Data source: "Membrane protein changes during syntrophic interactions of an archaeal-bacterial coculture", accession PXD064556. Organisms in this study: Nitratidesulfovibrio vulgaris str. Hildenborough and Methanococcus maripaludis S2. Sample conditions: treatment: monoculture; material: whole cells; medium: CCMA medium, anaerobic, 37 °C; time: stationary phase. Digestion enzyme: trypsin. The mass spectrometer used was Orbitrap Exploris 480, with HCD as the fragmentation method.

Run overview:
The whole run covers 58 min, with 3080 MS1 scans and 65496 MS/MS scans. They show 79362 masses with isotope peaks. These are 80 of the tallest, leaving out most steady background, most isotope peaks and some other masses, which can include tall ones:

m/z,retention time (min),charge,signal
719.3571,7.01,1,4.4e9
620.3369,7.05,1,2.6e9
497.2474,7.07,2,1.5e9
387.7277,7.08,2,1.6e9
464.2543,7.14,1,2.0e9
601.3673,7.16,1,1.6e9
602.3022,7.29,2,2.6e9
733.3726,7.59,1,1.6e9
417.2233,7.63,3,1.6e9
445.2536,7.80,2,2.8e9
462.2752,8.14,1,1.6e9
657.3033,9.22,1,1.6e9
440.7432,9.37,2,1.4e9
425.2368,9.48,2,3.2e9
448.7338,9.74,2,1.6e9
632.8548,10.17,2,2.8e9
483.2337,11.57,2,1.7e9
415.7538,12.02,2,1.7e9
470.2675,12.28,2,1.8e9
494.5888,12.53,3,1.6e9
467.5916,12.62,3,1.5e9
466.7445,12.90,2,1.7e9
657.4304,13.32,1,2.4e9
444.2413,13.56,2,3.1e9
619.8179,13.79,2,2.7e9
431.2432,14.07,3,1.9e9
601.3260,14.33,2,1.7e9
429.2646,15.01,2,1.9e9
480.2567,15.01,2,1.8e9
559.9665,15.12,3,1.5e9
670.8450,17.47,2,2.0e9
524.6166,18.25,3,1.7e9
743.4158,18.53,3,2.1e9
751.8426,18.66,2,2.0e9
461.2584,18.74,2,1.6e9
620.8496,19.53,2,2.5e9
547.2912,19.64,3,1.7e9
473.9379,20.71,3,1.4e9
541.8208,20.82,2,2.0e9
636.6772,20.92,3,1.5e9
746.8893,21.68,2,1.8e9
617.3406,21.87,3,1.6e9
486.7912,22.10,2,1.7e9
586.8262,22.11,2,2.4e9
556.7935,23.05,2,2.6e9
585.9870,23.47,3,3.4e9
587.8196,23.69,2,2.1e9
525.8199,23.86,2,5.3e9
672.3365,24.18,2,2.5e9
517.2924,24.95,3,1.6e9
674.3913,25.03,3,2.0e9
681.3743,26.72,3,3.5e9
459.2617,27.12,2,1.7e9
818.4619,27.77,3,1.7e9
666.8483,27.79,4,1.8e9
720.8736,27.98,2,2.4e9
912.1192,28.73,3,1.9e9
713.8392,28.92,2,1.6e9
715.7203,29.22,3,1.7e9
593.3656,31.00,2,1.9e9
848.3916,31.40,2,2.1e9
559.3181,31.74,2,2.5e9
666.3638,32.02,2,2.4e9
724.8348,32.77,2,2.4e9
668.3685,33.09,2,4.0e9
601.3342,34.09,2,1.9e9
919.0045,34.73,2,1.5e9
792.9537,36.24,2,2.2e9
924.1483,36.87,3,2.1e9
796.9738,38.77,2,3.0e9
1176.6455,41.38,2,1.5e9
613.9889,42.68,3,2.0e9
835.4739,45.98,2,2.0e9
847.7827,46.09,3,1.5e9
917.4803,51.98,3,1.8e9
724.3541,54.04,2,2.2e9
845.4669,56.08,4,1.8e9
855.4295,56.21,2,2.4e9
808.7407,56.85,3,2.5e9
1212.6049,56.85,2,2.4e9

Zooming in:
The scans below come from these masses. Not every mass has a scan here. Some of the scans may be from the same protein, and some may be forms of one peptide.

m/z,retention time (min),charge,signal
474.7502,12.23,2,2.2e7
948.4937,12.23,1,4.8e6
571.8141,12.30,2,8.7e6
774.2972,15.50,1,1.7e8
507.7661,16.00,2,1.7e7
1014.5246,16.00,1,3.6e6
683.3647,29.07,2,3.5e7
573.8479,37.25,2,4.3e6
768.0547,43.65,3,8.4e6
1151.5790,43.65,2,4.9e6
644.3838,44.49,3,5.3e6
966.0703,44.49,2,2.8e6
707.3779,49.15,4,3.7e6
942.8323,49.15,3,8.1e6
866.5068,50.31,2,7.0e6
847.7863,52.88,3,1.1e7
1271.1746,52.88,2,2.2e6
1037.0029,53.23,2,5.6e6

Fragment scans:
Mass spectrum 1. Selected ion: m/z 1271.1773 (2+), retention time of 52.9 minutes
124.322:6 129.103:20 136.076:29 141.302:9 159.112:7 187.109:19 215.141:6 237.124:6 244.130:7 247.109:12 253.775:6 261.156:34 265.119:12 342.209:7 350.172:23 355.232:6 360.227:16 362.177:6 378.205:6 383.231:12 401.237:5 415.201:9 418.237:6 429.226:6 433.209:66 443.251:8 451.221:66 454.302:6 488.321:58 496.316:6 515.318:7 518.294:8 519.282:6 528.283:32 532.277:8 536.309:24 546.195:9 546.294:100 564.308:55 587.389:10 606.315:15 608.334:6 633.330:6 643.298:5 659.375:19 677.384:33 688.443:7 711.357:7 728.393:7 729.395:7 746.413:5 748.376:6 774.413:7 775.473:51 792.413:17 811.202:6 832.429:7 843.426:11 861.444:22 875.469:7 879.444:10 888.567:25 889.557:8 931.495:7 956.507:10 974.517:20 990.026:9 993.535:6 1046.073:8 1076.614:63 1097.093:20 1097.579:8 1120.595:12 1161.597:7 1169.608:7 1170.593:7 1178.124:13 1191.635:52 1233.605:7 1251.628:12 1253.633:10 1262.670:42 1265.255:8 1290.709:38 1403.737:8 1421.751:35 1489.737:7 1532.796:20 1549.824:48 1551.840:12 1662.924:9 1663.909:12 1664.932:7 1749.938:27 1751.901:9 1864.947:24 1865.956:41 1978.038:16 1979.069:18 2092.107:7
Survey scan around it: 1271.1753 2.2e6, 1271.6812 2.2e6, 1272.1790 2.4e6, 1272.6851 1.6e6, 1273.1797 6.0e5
Match: SVYTLIDSIQMVDGMISTVKVNK - 99%
Source protein: Argininosuccinate lyase (argH, O74026)
Interpreted peaks: 129.103 y1-18 | 136.076 imm Y | 159.112 a2 | 187.109 b2 | 215.141 internal TL | 237.124 internal YT-28 | 244.130 y2-17 | 247.109 internal YT-18 | 261.156 y2 | 265.119 internal YT | 350.172 b3 | 360.227 y3 | 378.205 internal YTL | 433.209 b4-18 | 443.251 internal TLID | 451.221 b4 | 488.321 y4 | 536.309 a5 | 546.294 b5-18 | 564.308 b5 | 587.389 y5 | 659.375 b6-18 | 677.384 b6 | 688.443 y6 | 774.413 b7-18 | 775.473 y7 | 792.413 b7 | 861.444 b8-18 | 875.469 y16(2+) | 879.444 b8 | 888.567 y8 | 974.517 b9-18 | 1046.073 y19(2+) | 1076.614 y10 | 1120.595 b10 | 1169.608 y21-17(2+) | 1178.124 y21(2+) | 1191.635 y11 | 1233.605 b11-18 | 1251.628 b11 | 1262.670 precursor-17(2+) | 1290.709 y12 | 1403.737 y13-18 | 1421.751 y13 | 1532.796 y14-17 | 1549.824 y14 | 1662.924 y15 | 1749.938 y16 | 1864.947 y17 | 1865.956 y17 iso1 | 1978.038 y18

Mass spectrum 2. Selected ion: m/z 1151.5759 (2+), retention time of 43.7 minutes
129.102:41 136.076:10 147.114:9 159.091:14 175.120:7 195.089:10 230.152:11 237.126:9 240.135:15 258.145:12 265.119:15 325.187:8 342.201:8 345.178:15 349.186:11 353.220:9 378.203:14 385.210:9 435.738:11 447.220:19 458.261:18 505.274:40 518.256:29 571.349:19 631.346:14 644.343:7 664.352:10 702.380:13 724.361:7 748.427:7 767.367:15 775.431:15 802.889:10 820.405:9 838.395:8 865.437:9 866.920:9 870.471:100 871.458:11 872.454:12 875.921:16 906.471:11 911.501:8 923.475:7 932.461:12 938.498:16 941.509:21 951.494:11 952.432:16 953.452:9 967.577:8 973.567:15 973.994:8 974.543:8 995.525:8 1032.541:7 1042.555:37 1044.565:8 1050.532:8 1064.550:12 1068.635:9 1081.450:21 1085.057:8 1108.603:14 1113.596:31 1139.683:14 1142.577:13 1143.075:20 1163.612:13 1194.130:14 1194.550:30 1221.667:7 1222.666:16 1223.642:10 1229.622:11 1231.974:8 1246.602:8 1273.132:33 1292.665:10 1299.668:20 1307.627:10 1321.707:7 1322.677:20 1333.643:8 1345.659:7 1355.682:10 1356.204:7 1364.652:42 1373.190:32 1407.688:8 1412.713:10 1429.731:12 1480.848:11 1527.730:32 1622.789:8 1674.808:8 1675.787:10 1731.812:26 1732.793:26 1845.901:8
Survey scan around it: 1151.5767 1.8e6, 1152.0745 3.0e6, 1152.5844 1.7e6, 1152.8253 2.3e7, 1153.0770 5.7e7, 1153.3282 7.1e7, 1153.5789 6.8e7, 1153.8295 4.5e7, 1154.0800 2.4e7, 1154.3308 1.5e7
Match: TKDLLGFYGIIENSMDGVSSR - 99%
Source protein: Argininosuccinate lyase (argH, O74026)
Interpreted peaks: 136.076 imm Y | 175.120 y1 | 230.152 b2 | 342.201 internal DLL | 345.178 b3 | 349.186 y3 | 458.261 b4 | 505.274 y5 | 571.349 b5 | 775.431 b7 | 938.498 b8 | 952.432 y9 | 995.525 b9 | 1081.450 y10 | 1108.603 b10 | 1142.577 precursor-18(2+) | 1143.075 precursor-17(2+) | 1194.550 y11 | 1221.667 b11 | 1307.627 y12 | 1364.652 y13 | 1527.730 y14 | 1674.808 y15 | 1731.812 y16

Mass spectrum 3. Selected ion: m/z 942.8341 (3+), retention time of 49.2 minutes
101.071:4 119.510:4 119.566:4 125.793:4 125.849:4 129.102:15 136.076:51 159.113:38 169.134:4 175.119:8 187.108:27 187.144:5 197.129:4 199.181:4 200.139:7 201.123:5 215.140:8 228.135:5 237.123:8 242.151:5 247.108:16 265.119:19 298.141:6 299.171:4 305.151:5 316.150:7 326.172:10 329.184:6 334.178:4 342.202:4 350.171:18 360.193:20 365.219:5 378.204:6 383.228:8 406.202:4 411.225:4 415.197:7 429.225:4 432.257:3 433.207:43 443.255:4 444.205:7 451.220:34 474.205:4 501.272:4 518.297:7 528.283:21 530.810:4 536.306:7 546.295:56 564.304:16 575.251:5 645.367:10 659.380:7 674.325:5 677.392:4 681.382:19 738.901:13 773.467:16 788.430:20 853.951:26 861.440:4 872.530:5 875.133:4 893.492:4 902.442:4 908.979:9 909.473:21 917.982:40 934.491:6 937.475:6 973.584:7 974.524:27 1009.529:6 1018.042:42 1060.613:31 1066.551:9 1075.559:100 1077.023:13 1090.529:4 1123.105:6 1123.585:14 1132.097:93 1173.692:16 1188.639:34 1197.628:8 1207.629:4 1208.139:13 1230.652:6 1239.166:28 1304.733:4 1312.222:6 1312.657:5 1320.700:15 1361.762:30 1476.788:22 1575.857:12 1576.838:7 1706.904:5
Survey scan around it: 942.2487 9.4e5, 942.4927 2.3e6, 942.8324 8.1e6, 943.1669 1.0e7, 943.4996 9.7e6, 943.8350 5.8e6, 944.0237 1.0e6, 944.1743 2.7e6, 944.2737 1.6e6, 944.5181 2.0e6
Compared with scan 1, this peptide measures about 285.14 Da heavier. Shared peaks include that scan's b2, b3, b4, b5 and b6. Shifted by that mass: scan 1's y2 to 546.295 (y4 here), y3 to 645.367 (y5 here), y4 to 773.467 (y6 here), y5 to 872.530 (y7 here), y6 to 973.584 (y8 here).
Match: SVYTLIDSIQMVDGMISTVKVNKER - 99%
Source protein: Argininosuccinate lyase (argH, O74026)
Interpreted peaks: 101.071 imm Q | 136.076 imm Y | 159.113 a2 | 175.119 y1 | 187.108 b2 | 187.144 internal TL-28 | 197.129 internal TL-18 | 201.123 internal SI | 215.140 internal TL | 237.123 internal YT-28 | 242.151 internal IQ | 247.108 internal YT-18 | 265.119 internal YT | 298.141 internal IDS-18 | 316.150 internal IDS | 329.184 internal SIQ | 342.202 internal LID | 350.171 b3 | 360.193 internal YTL-18 | 378.204 internal YTL | 432.257 y3 | 433.207 b4-18 | 443.255 internal TLID | 451.220 b4 | 474.205 internal QMVD | 528.283 y4-18 | 530.810 y9(2+) | 536.306 a5 | 546.295 y4 | 564.304 b5 | 645.367 y5 | 659.380 b6-18 | 677.392 b6 | 681.382 y12(2+) | 738.901 y13(2+) | 773.467 y6 | 788.430 y14(2+) | 853.951 y15(2+) | 861.440 b8-18 | 872.530 y7 | 908.979 y16-18(2+) | 909.473 y16-17(2+) | 917.982 y16(2+) | 973.584 y8 | 974.524 y17(2+) | 1009.529 y18-17(2+) | 1018.042 y18(2+) | 1060.613 y9 | 1066.551 y19-18(2+) | 1075.559 y19(2+) | 1123.105 y20-18(2+) | 1123.585 y20-17(2+) | 1132.097 y20(2+) | 1173.692 y10 | 1188.639 y21(2+) | 1230.652 y22-17(2+) | 1239.166 y22(2+) | 1304.733 y11 | 1320.700 y23(2+) | 1361.762 y12 | 1476.788 y13 | 1575.857 y14 | 1706.904 y15

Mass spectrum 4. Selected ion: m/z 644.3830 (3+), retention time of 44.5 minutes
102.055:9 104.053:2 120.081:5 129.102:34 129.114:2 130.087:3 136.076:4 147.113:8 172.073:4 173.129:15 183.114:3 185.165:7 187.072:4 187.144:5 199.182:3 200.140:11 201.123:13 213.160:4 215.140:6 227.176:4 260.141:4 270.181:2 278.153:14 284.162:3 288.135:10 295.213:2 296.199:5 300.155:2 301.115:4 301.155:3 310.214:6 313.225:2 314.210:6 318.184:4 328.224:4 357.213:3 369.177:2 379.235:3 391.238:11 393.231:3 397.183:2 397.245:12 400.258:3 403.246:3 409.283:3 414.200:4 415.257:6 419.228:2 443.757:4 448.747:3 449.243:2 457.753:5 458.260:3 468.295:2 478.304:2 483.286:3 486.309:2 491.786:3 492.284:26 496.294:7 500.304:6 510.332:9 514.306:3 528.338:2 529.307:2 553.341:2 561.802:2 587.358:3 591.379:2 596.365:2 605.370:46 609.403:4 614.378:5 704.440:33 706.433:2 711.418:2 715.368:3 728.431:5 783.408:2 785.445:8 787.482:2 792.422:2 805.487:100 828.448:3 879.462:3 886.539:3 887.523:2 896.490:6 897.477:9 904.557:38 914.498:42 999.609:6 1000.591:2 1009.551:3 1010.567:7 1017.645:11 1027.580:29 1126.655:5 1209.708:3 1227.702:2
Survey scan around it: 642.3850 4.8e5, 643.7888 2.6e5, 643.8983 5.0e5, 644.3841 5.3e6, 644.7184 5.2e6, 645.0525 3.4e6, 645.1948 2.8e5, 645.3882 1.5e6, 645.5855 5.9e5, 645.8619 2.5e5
Match: AKLSTLNGELVTVLTIMK - 99%
Source protein: Argininosuccinate lyase (argH, O74026)
Interpreted peaks: 102.055 imm E | 104.053 imm M | 129.102 y1-18 | 130.087 y1-17 | 147.113 y1 | 172.073 internal NG | 173.129 internal LS-28 | 183.114 b2-17 | 185.165 internal LV-28 | 187.072 internal GE | 187.144 internal TL-28 | 200.140 b2 | 201.123 internal LS | 213.160 internal LV | 215.140 internal TL | 278.153 y2 | 295.213 b3-18 | 296.199 b3-17 | 300.155 internal GEL | 301.115 internal NGE | 310.214 internal LTI-18 | 313.225 b3 | 314.210 internal LVT | 328.224 internal LTI | 391.238 y3 | 393.231 b8(2+) | 400.258 b4 | 403.246 y7(2+) | 414.200 internal LNGE | 415.257 internal LSTL | 448.747 b9-18(2+) | 449.243 b9-17(2+) | 457.753 b9(2+) | 492.284 y4 | 587.358 y5-18 | 605.370 y5 | 704.440 y6 | 711.418 b14-18(2+) | 728.431 b7 | 785.445 b8 | 787.482 y7-18 | 805.487 y7 | 886.539 y8-18 | 887.523 y8-17 | 896.490 b9-18 | 897.477 b9-17 | 904.557 y8 | 914.498 b9 | 1010.567 b10-17 | 1017.645 y9 | 1027.580 b10 | 1126.655 b11 | 1227.702 b12

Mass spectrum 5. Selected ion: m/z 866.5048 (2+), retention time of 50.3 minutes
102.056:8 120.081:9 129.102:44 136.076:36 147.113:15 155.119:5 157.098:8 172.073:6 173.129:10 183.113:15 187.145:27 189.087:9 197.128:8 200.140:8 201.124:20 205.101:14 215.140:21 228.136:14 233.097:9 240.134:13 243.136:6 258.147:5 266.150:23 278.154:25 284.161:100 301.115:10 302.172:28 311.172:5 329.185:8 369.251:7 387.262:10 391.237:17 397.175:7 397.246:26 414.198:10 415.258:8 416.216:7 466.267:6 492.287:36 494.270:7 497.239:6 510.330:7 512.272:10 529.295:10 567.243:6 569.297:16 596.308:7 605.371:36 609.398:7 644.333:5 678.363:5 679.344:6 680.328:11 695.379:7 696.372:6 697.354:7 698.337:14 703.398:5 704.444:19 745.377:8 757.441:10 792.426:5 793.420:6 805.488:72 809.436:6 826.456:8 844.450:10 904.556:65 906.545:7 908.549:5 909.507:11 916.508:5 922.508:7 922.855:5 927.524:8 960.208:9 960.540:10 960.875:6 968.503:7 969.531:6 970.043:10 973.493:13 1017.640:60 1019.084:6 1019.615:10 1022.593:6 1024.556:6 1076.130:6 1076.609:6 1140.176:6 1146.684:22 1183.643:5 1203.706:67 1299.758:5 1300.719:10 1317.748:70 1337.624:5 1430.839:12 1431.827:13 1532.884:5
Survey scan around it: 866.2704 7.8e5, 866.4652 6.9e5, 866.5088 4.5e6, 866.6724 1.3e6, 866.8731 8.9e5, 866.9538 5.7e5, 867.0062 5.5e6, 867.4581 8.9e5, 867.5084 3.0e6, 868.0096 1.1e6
Against scan 4, this peptide measures about 199.13 Da lighter. The peaks in common include that scan's y2, y3, y4, y5, y6, y7, y8 and y9. Shifted by that mass: that scan's b4 to 201.124 (b2 here), b7 to 529.295 (b5 here), b11 to 927.524 (b9 here).
Match: LSTLNGELVTVLTIMK - 99%
Source protein: Argininosuccinate lyase (argH, O74026)
Interpreted peaks: 102.056 imm E | 129.102 y1-18 | 147.113 y1 | 172.073 internal NG | 173.129 a2 | 183.113 b2-18 | 187.145 internal TL-28 | 189.087 internal ST | 197.128 internal TL-18 | 200.140 internal LN-28 | 201.124 b2 | 215.140 internal TL | 228.136 internal LN | 243.136 internal EL | 278.154 y2 | 284.161 b3-18 | 301.115 internal NGE | 302.172 b3 | 311.172 internal TLN-18 | 329.185 internal TLN | 387.262 a4 | 391.237 y3 | 397.246 b4-18 | 414.198 internal LNGE | 415.258 b4 | 416.216 internal STLN | 492.287 y4 | 512.272 b5-17 | 529.295 b5 | 569.297 b6-17 | 605.371 y5 | 697.354 b7-18 | 698.337 b7-17 | 704.444 y6 | 757.441 y14-18(2+) | 805.488 y7 | 904.556 y8 | 909.507 b9-18 | 927.524 b9 | 1017.640 y9 | 1146.684 y10 | 1203.706 y11 | 1300.719 y12-17 | 1317.748 y12 | 1430.839 y13

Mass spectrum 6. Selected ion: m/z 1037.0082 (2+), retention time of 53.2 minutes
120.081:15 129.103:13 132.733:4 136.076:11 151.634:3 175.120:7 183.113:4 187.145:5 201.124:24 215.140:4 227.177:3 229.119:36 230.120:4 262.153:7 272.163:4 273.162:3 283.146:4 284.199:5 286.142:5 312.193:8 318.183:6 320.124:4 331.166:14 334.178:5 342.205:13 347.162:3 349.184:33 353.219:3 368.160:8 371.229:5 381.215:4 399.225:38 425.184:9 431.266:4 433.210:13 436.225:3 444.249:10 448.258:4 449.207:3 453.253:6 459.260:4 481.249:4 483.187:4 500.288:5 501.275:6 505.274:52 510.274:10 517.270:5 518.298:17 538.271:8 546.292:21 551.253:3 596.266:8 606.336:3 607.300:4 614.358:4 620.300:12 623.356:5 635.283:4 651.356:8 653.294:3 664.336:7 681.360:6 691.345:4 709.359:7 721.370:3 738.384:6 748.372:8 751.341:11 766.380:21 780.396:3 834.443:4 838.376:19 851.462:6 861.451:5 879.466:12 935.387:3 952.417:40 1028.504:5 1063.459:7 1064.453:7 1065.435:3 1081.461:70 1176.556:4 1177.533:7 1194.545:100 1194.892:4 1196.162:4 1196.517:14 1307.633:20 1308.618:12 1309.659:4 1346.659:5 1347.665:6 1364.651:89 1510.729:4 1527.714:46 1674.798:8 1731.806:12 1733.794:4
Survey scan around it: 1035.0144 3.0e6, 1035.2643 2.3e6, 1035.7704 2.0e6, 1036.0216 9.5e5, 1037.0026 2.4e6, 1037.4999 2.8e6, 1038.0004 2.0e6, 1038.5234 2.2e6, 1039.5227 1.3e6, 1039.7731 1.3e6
Compared with scan 2, the neutral mass is about 229.14 Da lighter. Shared peaks include scan 2's y9, y10, y11, y12, y13, y14, y15 and y16. Shifted by that mass: that scan's b4 to 229.119 (b2 here), b5 to 342.205 (b3 here), b7 to 546.292 (b5 here), b8 to 709.359 (b6 here), b9 to 766.380 (b7 here).
Match: DLLGFYGIIENSMDGVSSR - 99%
Source protein: Argininosuccinate lyase (argH, O74026)
Interpreted peaks: 120.081 imm F | 136.076 imm Y | 175.120 y1 | 201.124 a2 | 227.177 internal LL | 229.119 b2 | 230.120 b2 iso1 | 262.153 y2 | 284.199 internal LLG | 318.183 internal LGF | 334.178 internal YGI | 342.205 b3 | 349.184 y3 | 368.160 internal GFY | 371.229 a4 | 381.215 b4-18 | 399.225 b4 | 425.184 internal GFYG | 431.266 internal LLGF | 481.249 internal LGFY | 505.274 y5 | 518.298 a5 | 546.292 b5 | 620.300 y6 | 681.360 a6 | 691.345 b6-18 | 709.359 b6 | 738.384 a7 | 748.372 b7-18 | 751.341 y7 | 766.380 b7 | 838.376 y8 | 861.451 b8-18 | 879.466 b8 | 935.387 y9-17 | 952.417 y9 | 1063.459 y10-18 | 1081.461 y10 | 1194.545 y11 | 1307.633 y12 | 1364.651 y13 | 1527.714 y14 | 1674.798 y15 | 1731.806 y16

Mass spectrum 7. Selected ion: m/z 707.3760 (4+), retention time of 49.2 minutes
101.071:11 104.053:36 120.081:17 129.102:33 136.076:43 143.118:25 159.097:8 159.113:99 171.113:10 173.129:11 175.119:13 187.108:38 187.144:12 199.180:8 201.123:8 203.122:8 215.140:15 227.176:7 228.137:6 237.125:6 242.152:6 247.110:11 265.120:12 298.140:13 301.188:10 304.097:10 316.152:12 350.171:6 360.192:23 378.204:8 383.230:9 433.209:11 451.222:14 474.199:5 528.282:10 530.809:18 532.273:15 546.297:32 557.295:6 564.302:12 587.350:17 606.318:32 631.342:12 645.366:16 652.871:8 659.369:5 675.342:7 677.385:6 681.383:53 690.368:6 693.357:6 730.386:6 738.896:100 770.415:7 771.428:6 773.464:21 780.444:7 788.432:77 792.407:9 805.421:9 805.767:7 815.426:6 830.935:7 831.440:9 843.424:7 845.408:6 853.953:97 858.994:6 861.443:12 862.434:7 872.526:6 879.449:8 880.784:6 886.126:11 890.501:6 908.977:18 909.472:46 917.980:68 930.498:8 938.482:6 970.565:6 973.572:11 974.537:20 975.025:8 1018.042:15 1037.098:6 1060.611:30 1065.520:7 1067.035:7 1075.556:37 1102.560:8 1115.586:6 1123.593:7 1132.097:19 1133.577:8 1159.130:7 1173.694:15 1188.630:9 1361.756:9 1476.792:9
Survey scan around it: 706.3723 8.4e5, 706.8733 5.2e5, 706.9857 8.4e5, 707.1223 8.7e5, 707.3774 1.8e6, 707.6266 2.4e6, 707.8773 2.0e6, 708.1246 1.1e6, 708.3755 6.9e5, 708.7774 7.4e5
Same neutral mass as scan 3, at another charge and at about the same time. Shared peaks include scan 3's y14(2+), y15(2+), y16(2+), y17(2+), y18(2+), y19(2+), y20(2+) and y21(2+).
Match: SVYTLIDSIQMVDGMISTVKVNKER - 99%
Source protein: Argininosuccinate lyase (argH, O74026)
Interpreted peaks: 101.071 imm Q | 104.053 imm M | 136.076 imm Y | 159.113 a2 | 173.129 internal SI-28 | 175.119 y1 | 187.108 b2 | 187.144 internal TL-28 | 199.180 internal LI-28 | 201.123 internal SI | 215.140 internal TL | 227.176 internal LI | 237.125 internal YT-28 | 242.152 internal IQ | 247.110 internal YT-18 | 265.120 internal YT | 298.140 internal IDS-18 | 304.097 internal DGM | 316.152 internal IDS | 350.171 b3 | 360.192 internal YTL-18 | 378.204 internal YTL | 433.209 b4-18 | 451.222 b4 | 474.199 internal QMVD | 528.282 y4-18 | 530.809 y9(2+) | 546.297 y4 | 564.302 b5 | 587.350 y10(2+) | 645.366 y5 | 652.871 y11(2+) | 659.369 b6-18 | 677.385 b6 | 681.383 y12(2+) | 730.386 y13-17(2+) | 738.896 y13(2+) | 773.464 y6 | 788.432 y14(2+) | 792.407 b7 | 853.953 y15(2+) | 861.443 b8-18 | 872.526 y7 | 879.449 b8 | 880.784 y23(3+) | 908.977 y16-18(2+) | 909.472 y16-17(2+) | 917.980 y16(2+) | 973.572 y8 | 974.537 y17(2+) | 1018.042 y18(2+) | 1060.611 y9 | 1067.035 y19-17(2+) | 1075.556 y19(2+) | 1102.560 b10-18 | 1123.593 y20-17(2+) | 1132.097 y20(2+) | 1173.694 y10 | 1188.630 y21(2+) | 1361.756 y12 | 1476.792 y13

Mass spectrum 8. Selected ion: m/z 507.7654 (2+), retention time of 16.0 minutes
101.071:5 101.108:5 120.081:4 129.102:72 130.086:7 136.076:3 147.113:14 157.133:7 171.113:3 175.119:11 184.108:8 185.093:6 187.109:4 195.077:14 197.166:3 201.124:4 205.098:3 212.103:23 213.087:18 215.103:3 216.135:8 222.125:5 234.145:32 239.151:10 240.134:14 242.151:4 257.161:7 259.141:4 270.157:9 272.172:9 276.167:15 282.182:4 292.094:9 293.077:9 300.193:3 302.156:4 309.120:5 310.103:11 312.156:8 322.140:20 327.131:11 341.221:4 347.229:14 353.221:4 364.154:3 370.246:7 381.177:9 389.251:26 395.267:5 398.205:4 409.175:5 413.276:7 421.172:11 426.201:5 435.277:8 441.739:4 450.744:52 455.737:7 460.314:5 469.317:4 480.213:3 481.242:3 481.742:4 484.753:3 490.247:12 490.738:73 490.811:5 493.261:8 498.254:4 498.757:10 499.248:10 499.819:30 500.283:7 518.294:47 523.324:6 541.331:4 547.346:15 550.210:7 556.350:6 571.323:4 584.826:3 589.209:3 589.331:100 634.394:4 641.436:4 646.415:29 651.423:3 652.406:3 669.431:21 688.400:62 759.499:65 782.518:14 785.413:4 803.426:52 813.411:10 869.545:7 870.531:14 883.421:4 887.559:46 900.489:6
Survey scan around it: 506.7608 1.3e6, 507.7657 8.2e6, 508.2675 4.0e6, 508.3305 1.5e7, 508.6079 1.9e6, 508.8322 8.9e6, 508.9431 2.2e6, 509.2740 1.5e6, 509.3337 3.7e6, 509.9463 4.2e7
Match: NPDVAEITR - 99%
Source protein: Argininosuccinate lyase (argH, O74026)
Interpreted peaks: 175.119 y1 | 184.108 a2 | 195.077 b2-17 | 212.103 b2 | 259.141 y2-17 | 276.167 y2 | 309.120 b3-18 | 310.103 b3-17 | 312.156 internal PDV | 327.131 b3 | 389.251 y3 | 398.205 a4 | 409.175 b4-17 | 426.201 b4 | 441.739 y8-18(2+) | 450.744 y8(2+) | 480.213 b5-17 | 498.757 precursor-18(2+) | 499.248 precursor-17(2+) | 500.283 y4-18 | 518.294 y4 | 571.323 y5-18 | 589.331 y5 | 688.400 y6 | 785.413 y7-18 | 803.426 y7
Apparently also in the isolation window: KQIVSIISK (2+), giving 147.113 y1 | 234.145 y2 | 257.161 b2 | 347.229 y3 | 370.246 b3 | 460.314 y4 | 469.317 b4 | 547.346 y5 | 556.350 b5 | 646.415 y6 | 669.431 b6 | 759.499 y7 | 782.518 b7 | 869.545 b8 | 887.559 y8

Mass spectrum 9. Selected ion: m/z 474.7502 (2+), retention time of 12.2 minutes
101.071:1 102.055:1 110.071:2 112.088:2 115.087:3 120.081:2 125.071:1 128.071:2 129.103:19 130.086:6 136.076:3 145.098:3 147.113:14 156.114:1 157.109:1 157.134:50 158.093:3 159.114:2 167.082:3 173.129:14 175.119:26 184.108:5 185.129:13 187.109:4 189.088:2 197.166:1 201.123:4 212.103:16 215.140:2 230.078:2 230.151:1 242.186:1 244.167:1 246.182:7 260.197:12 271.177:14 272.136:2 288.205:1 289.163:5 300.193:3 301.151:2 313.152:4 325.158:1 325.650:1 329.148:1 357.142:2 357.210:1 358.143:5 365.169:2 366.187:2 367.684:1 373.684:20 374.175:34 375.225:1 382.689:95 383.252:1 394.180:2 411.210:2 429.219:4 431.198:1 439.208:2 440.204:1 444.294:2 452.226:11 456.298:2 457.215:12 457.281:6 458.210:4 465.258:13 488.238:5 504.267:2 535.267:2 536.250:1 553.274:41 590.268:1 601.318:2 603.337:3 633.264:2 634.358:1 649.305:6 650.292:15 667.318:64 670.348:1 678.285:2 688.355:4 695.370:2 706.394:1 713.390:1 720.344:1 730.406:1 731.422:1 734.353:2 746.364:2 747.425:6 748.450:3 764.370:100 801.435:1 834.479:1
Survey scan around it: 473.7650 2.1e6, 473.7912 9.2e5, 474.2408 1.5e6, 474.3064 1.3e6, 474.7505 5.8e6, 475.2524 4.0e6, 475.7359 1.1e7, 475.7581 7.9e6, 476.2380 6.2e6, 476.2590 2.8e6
Match: ALPNTYNR - 99%
Source protein: Argininosuccinate lyase (argH, O74026)
Interpreted peaks: 112.088 imm R-17 | 136.076 imm Y | 157.109 y1-18 | 157.134 a2 | 158.093 y1-17 | 175.119 y1 | 184.108 internal PN-28 | 185.129 b2 | 212.103 internal PN | 272.136 y2-17 | 289.163 y2 | 313.152 internal PNT | 325.158 y5-18(2+) | 325.650 y5-17(2+) | 373.684 y6-18(2+) | 374.175 y6-17(2+) | 382.689 y6(2+) | 452.226 y3 | 535.267 y4-18 | 536.250 y4-17 | 553.274 y4 | 649.305 y5-18 | 650.292 y5-17 | 667.318 y5 | 746.364 y6-18 | 764.370 y6

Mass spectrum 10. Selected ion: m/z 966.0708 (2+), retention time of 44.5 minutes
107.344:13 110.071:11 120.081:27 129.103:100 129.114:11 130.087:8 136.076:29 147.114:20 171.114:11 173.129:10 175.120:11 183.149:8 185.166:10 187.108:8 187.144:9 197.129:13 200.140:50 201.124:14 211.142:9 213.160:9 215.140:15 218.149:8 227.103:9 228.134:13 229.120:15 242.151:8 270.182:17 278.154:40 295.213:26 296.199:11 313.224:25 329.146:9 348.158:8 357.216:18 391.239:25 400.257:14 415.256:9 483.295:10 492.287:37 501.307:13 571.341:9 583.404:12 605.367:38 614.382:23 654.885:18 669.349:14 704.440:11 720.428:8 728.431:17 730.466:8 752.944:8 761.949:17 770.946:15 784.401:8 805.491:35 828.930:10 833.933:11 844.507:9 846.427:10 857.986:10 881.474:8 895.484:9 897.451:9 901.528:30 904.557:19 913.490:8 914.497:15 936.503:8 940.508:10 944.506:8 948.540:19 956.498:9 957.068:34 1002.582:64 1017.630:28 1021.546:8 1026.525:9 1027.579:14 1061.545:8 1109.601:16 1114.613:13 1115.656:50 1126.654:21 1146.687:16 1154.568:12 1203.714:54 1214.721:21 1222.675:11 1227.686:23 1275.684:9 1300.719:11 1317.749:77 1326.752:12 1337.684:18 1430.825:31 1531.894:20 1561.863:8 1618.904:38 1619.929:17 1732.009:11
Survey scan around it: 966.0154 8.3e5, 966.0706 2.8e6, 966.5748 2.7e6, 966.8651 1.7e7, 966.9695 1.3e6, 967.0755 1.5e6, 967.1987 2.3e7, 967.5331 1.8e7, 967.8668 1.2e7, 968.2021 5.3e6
The same neutral mass as scan 4, in a different charge state and at about the same time. Recurring here: scan 4's y2, y3, y4, y5, y6, y7, y8 and y9.
Match: AKLSTLNGELVTVLTIMK - 99%
Source protein: Argininosuccinate lyase (argH, O74026)
Interpreted peaks: 129.103 y1-18 | 130.087 y1-17 | 147.114 y1 | 173.129 internal LS-28 | 185.166 internal LV-28 | 187.144 internal TL-28 | 200.140 b2 | 201.124 internal LS | 213.160 internal LV | 215.140 internal TL | 228.134 internal LN | 278.154 y2 | 295.213 b3-18 | 296.199 b3-17 | 313.224 b3 | 391.239 y3 | 400.257 b4 | 415.256 internal LSTL | 483.295 b5-18 | 492.287 y4 | 501.307 b5 | 605.367 y5 | 614.382 b6 | 654.885 b13-18(2+) | 704.440 y6 | 720.428 b14(2+) | 728.431 b7 | 761.949 b15-18(2+) | 770.946 b15(2+) | 805.491 y7 | 857.986 y16-17(2+) | 904.557 y8 | 914.497 b9 | 957.068 precursor-18(2+) | 1017.630 y9 | 1027.579 b10 | 1126.654 b11 | 1146.687 y10 | 1203.714 y11 | 1227.686 b12 | 1300.719 y12-17 | 1317.749 y12 | 1326.752 b13 | 1430.825 y13 | 1531.894 y14 | 1618.904 y15 | 1732.009 y16
Apparently also in the isolation window: VPAKDQLELDIDPSYVITGNFPVVIR (3+), giving 175.120 y1 | 197.129 b2 | 730.466 y6 | 844.507 y7 | 881.474 b8 | 901.528 y8 | 1002.582 y9 | 1115.656 y10 | 1214.721 y11 | 1222.675 b11

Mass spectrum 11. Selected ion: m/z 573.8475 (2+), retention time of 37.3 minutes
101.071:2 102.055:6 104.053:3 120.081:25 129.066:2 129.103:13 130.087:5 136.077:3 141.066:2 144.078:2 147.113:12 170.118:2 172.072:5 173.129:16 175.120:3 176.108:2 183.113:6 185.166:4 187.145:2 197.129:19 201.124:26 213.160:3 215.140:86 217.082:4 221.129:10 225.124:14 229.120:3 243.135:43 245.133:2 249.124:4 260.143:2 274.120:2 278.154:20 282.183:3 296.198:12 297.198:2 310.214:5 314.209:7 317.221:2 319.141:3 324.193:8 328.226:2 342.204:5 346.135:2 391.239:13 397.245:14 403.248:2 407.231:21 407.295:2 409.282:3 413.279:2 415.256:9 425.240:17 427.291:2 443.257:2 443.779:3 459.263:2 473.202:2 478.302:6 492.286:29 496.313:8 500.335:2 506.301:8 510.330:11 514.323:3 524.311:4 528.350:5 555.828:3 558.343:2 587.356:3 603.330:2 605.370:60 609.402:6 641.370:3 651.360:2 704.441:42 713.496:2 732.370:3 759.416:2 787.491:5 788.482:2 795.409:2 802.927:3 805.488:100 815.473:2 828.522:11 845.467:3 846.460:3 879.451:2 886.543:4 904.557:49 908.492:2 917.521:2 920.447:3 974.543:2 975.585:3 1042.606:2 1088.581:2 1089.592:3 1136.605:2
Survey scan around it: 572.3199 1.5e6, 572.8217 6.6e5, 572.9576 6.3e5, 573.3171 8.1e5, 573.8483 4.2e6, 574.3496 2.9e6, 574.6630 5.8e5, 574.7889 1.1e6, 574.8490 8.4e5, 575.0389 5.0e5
Compared with scan 5, the neutral mass is about 585.31 Da lighter. Recurring here: scan 5's y1, y2, y3, y4, y5, y6, y7 and y8. Shifted by that mass: that scan's b9 to 342.204 (b3 here).
Match: ELVTVLTIMK - 99%
Source protein: Argininosuccinate lyase (argH, O74026)
Interpreted peaks: 102.055 a1 | 104.053 imm M | 129.103 y1-18 | 130.087 y1-17 | 147.113 y1 | 173.129 internal VT-28 | 183.113 internal VT-18 | 185.166 internal LV-28 | 201.124 internal VT | 213.160 internal LV | 215.140 a2 | 225.124 b2-18 | 243.135 b2 | 245.133 internal IM | 260.143 y2-18 | 278.154 y2 | 310.214 internal LTI-18 | 314.209 a3 | 324.193 b3-18 | 328.226 internal LTI | 342.204 b3 | 391.239 y3 | 403.248 y7(2+) | 413.279 internal LVTV | 415.256 internal TVLT | 425.240 b4-18 | 427.291 internal VLTI | 443.779 y8-18(2+) | 459.263 internal LTIM | 492.286 y4 | 524.311 b5-18 | 587.356 y5-18 | 605.370 y5 | 704.441 y6 | 805.488 y7 | 886.543 y8-18 | 904.557 y8

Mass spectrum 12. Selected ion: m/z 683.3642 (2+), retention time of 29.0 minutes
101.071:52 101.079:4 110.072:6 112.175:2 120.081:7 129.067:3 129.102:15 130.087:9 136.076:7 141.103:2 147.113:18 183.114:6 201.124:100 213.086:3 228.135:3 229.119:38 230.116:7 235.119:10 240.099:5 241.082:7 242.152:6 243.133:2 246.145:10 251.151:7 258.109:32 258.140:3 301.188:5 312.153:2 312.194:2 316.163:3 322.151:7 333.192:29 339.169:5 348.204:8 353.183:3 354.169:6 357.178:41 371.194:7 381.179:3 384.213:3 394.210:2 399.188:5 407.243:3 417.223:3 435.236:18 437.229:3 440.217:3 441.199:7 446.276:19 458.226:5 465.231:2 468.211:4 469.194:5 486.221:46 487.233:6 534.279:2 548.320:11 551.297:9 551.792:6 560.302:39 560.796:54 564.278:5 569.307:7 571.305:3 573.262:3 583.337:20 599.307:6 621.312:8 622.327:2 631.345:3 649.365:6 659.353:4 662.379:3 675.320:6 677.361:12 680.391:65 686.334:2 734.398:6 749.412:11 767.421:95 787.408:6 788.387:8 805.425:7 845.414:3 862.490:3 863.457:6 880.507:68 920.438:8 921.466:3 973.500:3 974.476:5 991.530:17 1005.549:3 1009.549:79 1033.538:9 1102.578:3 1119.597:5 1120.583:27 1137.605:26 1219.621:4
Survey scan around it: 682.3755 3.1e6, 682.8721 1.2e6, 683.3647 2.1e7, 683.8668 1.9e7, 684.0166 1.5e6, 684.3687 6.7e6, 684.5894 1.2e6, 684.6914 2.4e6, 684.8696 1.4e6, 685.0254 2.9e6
Match: DLQEISPHLWK - 99%
Source protein: Argininosuccinate lyase (argH, O74026)
Interpreted peaks: 101.071 imm Q | 110.072 imm H | 129.102 y1-18 | 130.087 y1-17 | 147.113 y1 | 201.124 a2 | 229.119 b2 | 230.116 internal QE-28 | 235.119 internal PH | 240.099 internal QE-18 | 242.152 internal LQ | 243.133 internal EI | 251.151 internal HL | 258.109 internal QE | 316.163 y2-17 | 322.151 internal SPH | 333.192 y2 | 339.169 b3-18 | 348.204 internal PHL | 353.183 internal LQE-18 | 357.178 b3 | 371.194 internal LQE | 384.213 y6(2+) | 435.236 internal ISPH | 437.229 internal HLW | 446.276 y3 | 458.226 a4 | 468.211 b4-18 | 469.194 b4-17 | 486.221 b4 | 560.302 y9-18(2+) | 560.796 y9-17(2+) | 569.307 y9(2+) | 583.337 y4 | 599.307 b5 | 680.391 y5 | 686.334 b6 | 749.412 y6-18 | 767.421 y6 | 862.490 y7-18 | 880.507 y7 | 991.530 y8-18 | 1009.549 y8 | 1033.538 b9 | 1119.597 y9-18 | 1120.583 y9-17 | 1137.605 y9 | 1219.621 b10

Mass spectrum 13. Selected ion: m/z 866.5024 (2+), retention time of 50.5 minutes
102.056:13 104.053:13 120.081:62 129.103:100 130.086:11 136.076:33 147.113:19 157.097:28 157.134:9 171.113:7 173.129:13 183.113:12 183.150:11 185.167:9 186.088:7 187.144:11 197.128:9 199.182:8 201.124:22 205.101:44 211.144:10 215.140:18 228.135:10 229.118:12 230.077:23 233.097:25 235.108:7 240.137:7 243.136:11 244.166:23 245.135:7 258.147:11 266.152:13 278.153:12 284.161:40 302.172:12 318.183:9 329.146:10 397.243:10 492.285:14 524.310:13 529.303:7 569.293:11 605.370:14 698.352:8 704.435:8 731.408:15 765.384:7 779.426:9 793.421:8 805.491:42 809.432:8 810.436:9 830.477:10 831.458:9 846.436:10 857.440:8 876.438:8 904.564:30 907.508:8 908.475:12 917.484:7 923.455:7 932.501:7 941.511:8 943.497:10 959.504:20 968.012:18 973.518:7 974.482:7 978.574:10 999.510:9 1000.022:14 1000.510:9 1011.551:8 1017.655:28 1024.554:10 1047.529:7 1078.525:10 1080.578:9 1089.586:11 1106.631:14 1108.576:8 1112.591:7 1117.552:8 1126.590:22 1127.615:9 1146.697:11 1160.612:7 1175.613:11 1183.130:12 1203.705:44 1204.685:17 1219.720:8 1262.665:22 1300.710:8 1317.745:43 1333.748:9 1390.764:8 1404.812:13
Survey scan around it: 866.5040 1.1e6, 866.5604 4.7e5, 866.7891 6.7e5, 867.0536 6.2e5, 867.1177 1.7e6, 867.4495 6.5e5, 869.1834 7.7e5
Same precursor as scan 5 and at about the same time. Recurring here: scan 5's y5, y6, y7, y8, y9, y10, y11 and y12.
Match: LSTLNGELVTVLTIMK - 99%
Source protein: Argininosuccinate lyase (argH, O74026)
Interpreted peaks: 102.056 imm E | 104.053 imm M | 129.103 y1-18 | 130.086 y1-17 | 147.113 y1 | 173.129 a2 | 183.113 b2-18 | 201.124 b2 | 278.153 y2 | 284.161 b3-18 | 302.172 b3 | 397.243 b4-18 | 492.285 y4 | 529.303 b5 | 569.293 b6-17 | 605.370 y5 | 704.435 y6 | 805.491 y7 | 810.436 b8-18 | 904.564 y8 | 1011.551 b10-17 | 1017.655 y9 | 1127.615 b11 | 1146.697 y10 | 1203.705 y11 | 1300.710 y12-17 | 1317.745 y12

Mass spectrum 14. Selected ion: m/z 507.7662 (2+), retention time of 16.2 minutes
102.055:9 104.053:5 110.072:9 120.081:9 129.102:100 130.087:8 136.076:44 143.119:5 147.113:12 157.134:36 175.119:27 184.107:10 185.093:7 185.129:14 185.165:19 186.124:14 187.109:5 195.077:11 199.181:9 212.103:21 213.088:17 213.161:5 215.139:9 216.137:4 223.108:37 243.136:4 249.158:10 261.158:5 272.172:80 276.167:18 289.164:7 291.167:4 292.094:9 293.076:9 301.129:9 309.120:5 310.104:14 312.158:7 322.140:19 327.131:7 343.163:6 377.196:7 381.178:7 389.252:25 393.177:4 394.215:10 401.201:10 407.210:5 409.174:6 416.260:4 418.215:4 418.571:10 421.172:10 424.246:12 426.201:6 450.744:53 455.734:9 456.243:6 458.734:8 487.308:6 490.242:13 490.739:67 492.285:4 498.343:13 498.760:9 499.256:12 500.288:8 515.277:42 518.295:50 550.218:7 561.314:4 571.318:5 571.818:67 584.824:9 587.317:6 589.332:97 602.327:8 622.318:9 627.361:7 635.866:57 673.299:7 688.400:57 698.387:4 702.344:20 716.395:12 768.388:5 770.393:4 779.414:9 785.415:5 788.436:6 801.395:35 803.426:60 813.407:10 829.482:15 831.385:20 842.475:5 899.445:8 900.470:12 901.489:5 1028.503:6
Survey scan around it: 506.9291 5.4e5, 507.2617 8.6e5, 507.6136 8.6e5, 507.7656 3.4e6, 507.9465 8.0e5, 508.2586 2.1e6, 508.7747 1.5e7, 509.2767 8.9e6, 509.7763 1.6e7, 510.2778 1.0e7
Same precursor as scan 8 and at about the same time. Shared peaks include scan 8's y1, y2, y3, y4, y5, y6, y7 and y8(2+).
Match: NPDVAEITR - 99%
Source protein: Argininosuccinate lyase (argH, O74026)
Interpreted peaks: 102.055 imm E | 175.119 y1 | 184.107 a2 | 195.077 b2-17 | 212.103 b2 | 276.167 y2 | 309.120 b3-18 | 310.104 b3-17 | 312.158 internal PDV | 327.131 b3 | 389.252 y3 | 409.174 b4-17 | 426.201 b4 | 450.744 y8(2+) | 498.760 precursor-18(2+) | 499.256 precursor-17(2+) | 500.288 y4-18 | 518.295 y4 | 571.318 y5-18 | 589.332 y5 | 688.400 y6 | 785.415 y7-18 | 803.426 y7

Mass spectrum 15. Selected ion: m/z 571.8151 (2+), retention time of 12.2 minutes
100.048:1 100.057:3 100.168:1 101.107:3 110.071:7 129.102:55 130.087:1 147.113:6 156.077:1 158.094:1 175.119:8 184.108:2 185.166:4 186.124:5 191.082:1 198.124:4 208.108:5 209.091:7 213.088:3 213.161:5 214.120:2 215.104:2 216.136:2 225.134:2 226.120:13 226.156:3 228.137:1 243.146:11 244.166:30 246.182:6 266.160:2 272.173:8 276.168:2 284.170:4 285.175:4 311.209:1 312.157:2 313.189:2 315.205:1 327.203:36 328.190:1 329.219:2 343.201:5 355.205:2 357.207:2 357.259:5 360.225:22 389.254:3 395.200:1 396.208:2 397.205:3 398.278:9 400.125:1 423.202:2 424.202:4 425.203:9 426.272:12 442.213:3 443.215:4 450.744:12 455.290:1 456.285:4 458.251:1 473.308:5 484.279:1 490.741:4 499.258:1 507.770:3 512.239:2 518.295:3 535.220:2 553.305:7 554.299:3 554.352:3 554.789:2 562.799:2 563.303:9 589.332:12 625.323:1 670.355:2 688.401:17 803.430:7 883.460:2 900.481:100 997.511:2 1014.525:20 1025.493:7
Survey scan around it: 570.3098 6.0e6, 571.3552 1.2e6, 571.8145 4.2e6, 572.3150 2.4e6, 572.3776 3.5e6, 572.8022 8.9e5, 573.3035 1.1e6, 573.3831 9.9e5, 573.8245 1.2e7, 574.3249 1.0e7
Relative to scan 14, the neutral mass is about 128.10 Da heavier. Shared peaks include scan 14's y1, y2, y3, y4, y5, y6, y7 and y8(2+). Moved by the same mass: scan 14's b4 to 554.299 (b5 here).
Match: KNPDVAEITR - 99%
Source protein: Argininosuccinate lyase (argH, O74026)
Interpreted peaks: 101.107 a1 | 158.094 y1-17 | 175.119 y1 | 213.088 internal PD | 215.104 internal DV | 225.134 b2-18 | 226.120 b2-17 | 243.146 b2 | 276.168 y2 | 312.157 internal PDV | 389.254 y3 | 450.744 y8(2+) | 499.258 y9-17(2+) | 507.770 y9(2+) | 512.239 internal PDVAE | 518.295 y4 | 554.299 b5 | 563.303 precursor-17(2+) | 589.332 y5 | 625.323 internal PDVAEI | 688.401 y6 | 803.430 y7 | 883.460 y8-17 | 900.481 y8 | 1014.525 y9

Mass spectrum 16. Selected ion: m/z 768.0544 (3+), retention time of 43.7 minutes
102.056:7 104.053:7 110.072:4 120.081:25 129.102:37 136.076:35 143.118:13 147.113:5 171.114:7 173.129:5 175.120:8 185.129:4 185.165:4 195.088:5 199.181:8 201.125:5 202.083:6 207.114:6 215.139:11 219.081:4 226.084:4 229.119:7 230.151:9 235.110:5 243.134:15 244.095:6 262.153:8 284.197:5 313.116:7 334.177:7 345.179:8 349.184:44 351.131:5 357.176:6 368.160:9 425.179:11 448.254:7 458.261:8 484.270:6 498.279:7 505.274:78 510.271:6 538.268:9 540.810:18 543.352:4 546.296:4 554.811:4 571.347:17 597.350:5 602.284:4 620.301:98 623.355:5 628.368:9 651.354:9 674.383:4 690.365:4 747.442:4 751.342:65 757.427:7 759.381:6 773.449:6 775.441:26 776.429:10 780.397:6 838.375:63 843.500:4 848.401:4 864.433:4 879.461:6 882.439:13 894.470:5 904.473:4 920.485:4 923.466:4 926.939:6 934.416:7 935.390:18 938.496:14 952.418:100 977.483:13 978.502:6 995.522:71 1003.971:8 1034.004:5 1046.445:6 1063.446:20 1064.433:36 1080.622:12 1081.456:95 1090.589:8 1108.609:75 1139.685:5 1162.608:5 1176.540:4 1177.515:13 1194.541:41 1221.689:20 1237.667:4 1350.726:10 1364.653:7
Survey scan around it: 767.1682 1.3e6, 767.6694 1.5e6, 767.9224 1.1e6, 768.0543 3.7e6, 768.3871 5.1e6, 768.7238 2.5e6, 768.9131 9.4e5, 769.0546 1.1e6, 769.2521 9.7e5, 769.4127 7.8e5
Same neutral mass as scan 2, at another charge and at about the same time. Recurring here: scan 2's b11, y1, y3, y5, y9, y10, y11 and y13.
Match: TKDLLGFYGIIENSMDGVSSR - 99%
Source protein: Argininosuccinate lyase (argH, O74026)
Interpreted peaks: 102.056 imm E | 104.053 imm M | 120.081 imm F | 136.076 imm Y | 143.118 internal LG-28 | 171.114 internal LG | 175.120 y1 | 201.125 internal DL-28 | 202.083 internal NS | 215.139 internal IE-28 | 219.081 internal SM | 226.084 internal EN-18 | 229.119 internal DL | 230.151 b2 | 243.134 internal IE | 244.095 internal EN | 262.153 y2 | 284.197 internal LLG | 334.177 internal YGI | 345.179 b3 | 349.184 y3 | 357.176 internal IEN | 368.160 internal GFY | 448.254 y4 | 458.261 b4 | 505.274 y5 | 543.352 a5 | 546.296 b10-17(2+) | 554.811 b10(2+) | 571.347 b5 | 602.284 y6-18 | 620.301 y6 | 628.368 b6 | 747.442 a7 | 751.342 y7 | 757.427 b7-18 | 775.441 b7 | 838.375 y8 | 920.485 b8-18 | 934.416 y9-18 | 935.390 y9-17 | 938.496 b8 | 952.418 y9 | 977.483 b18(2+) | 978.502 b9-17 | 995.522 b9 | 1063.446 y10-18 | 1064.433 y10-17 | 1081.456 y10 | 1090.589 b10-18 | 1108.609 b10 | 1176.540 y11-18 | 1177.515 y11-17 | 1194.541 y11 | 1221.689 b11 | 1350.726 b12 | 1364.653 y13

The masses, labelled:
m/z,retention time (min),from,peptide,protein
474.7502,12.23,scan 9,ALPNTYNR,argH
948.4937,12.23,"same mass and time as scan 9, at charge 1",ALPNTYNR,argH
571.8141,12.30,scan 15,KNPDVAEITR,argH
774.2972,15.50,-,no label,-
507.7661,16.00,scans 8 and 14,NPDVAEITR,argH
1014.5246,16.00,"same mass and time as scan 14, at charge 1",NPDVAEITR,argH
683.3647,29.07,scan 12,DLQEISPHLWK,argH
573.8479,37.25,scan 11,ELVTVLTIMK,argH
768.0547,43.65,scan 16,TKDLLGFYGIIENSMDGVSSR,argH
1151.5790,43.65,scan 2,TKDLLGFYGIIENSMDGVSSR,argH
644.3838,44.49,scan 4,AKLSTLNGELVTVLTIMK,argH
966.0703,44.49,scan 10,AKLSTLNGELVTVLTIMK,argH
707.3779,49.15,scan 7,SVYTLIDSIQMVDGMISTVKVNKER,argH
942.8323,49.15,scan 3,SVYTLIDSIQMVDGMISTVKVNKER,argH
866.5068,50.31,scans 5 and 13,LSTLNGELVTVLTIMK,argH
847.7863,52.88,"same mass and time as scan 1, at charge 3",SVYTLIDSIQMVDGMISTVKVNK,argH
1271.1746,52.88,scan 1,SVYTLIDSIQMVDGMISTVKVNK,argH
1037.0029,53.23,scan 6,DLLGFYGIIENSMDGVSSR,argH

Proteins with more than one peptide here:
- Scans 1, 2, 3, 4, 5, 6, 7, 8, 9, 10, 11, 12, 13, 14, 15 and 16: 11 peptides of Argininosuccinate lyase (argH, O74026). These scans cover residues 212-232 and 284-355 of its 481 residues.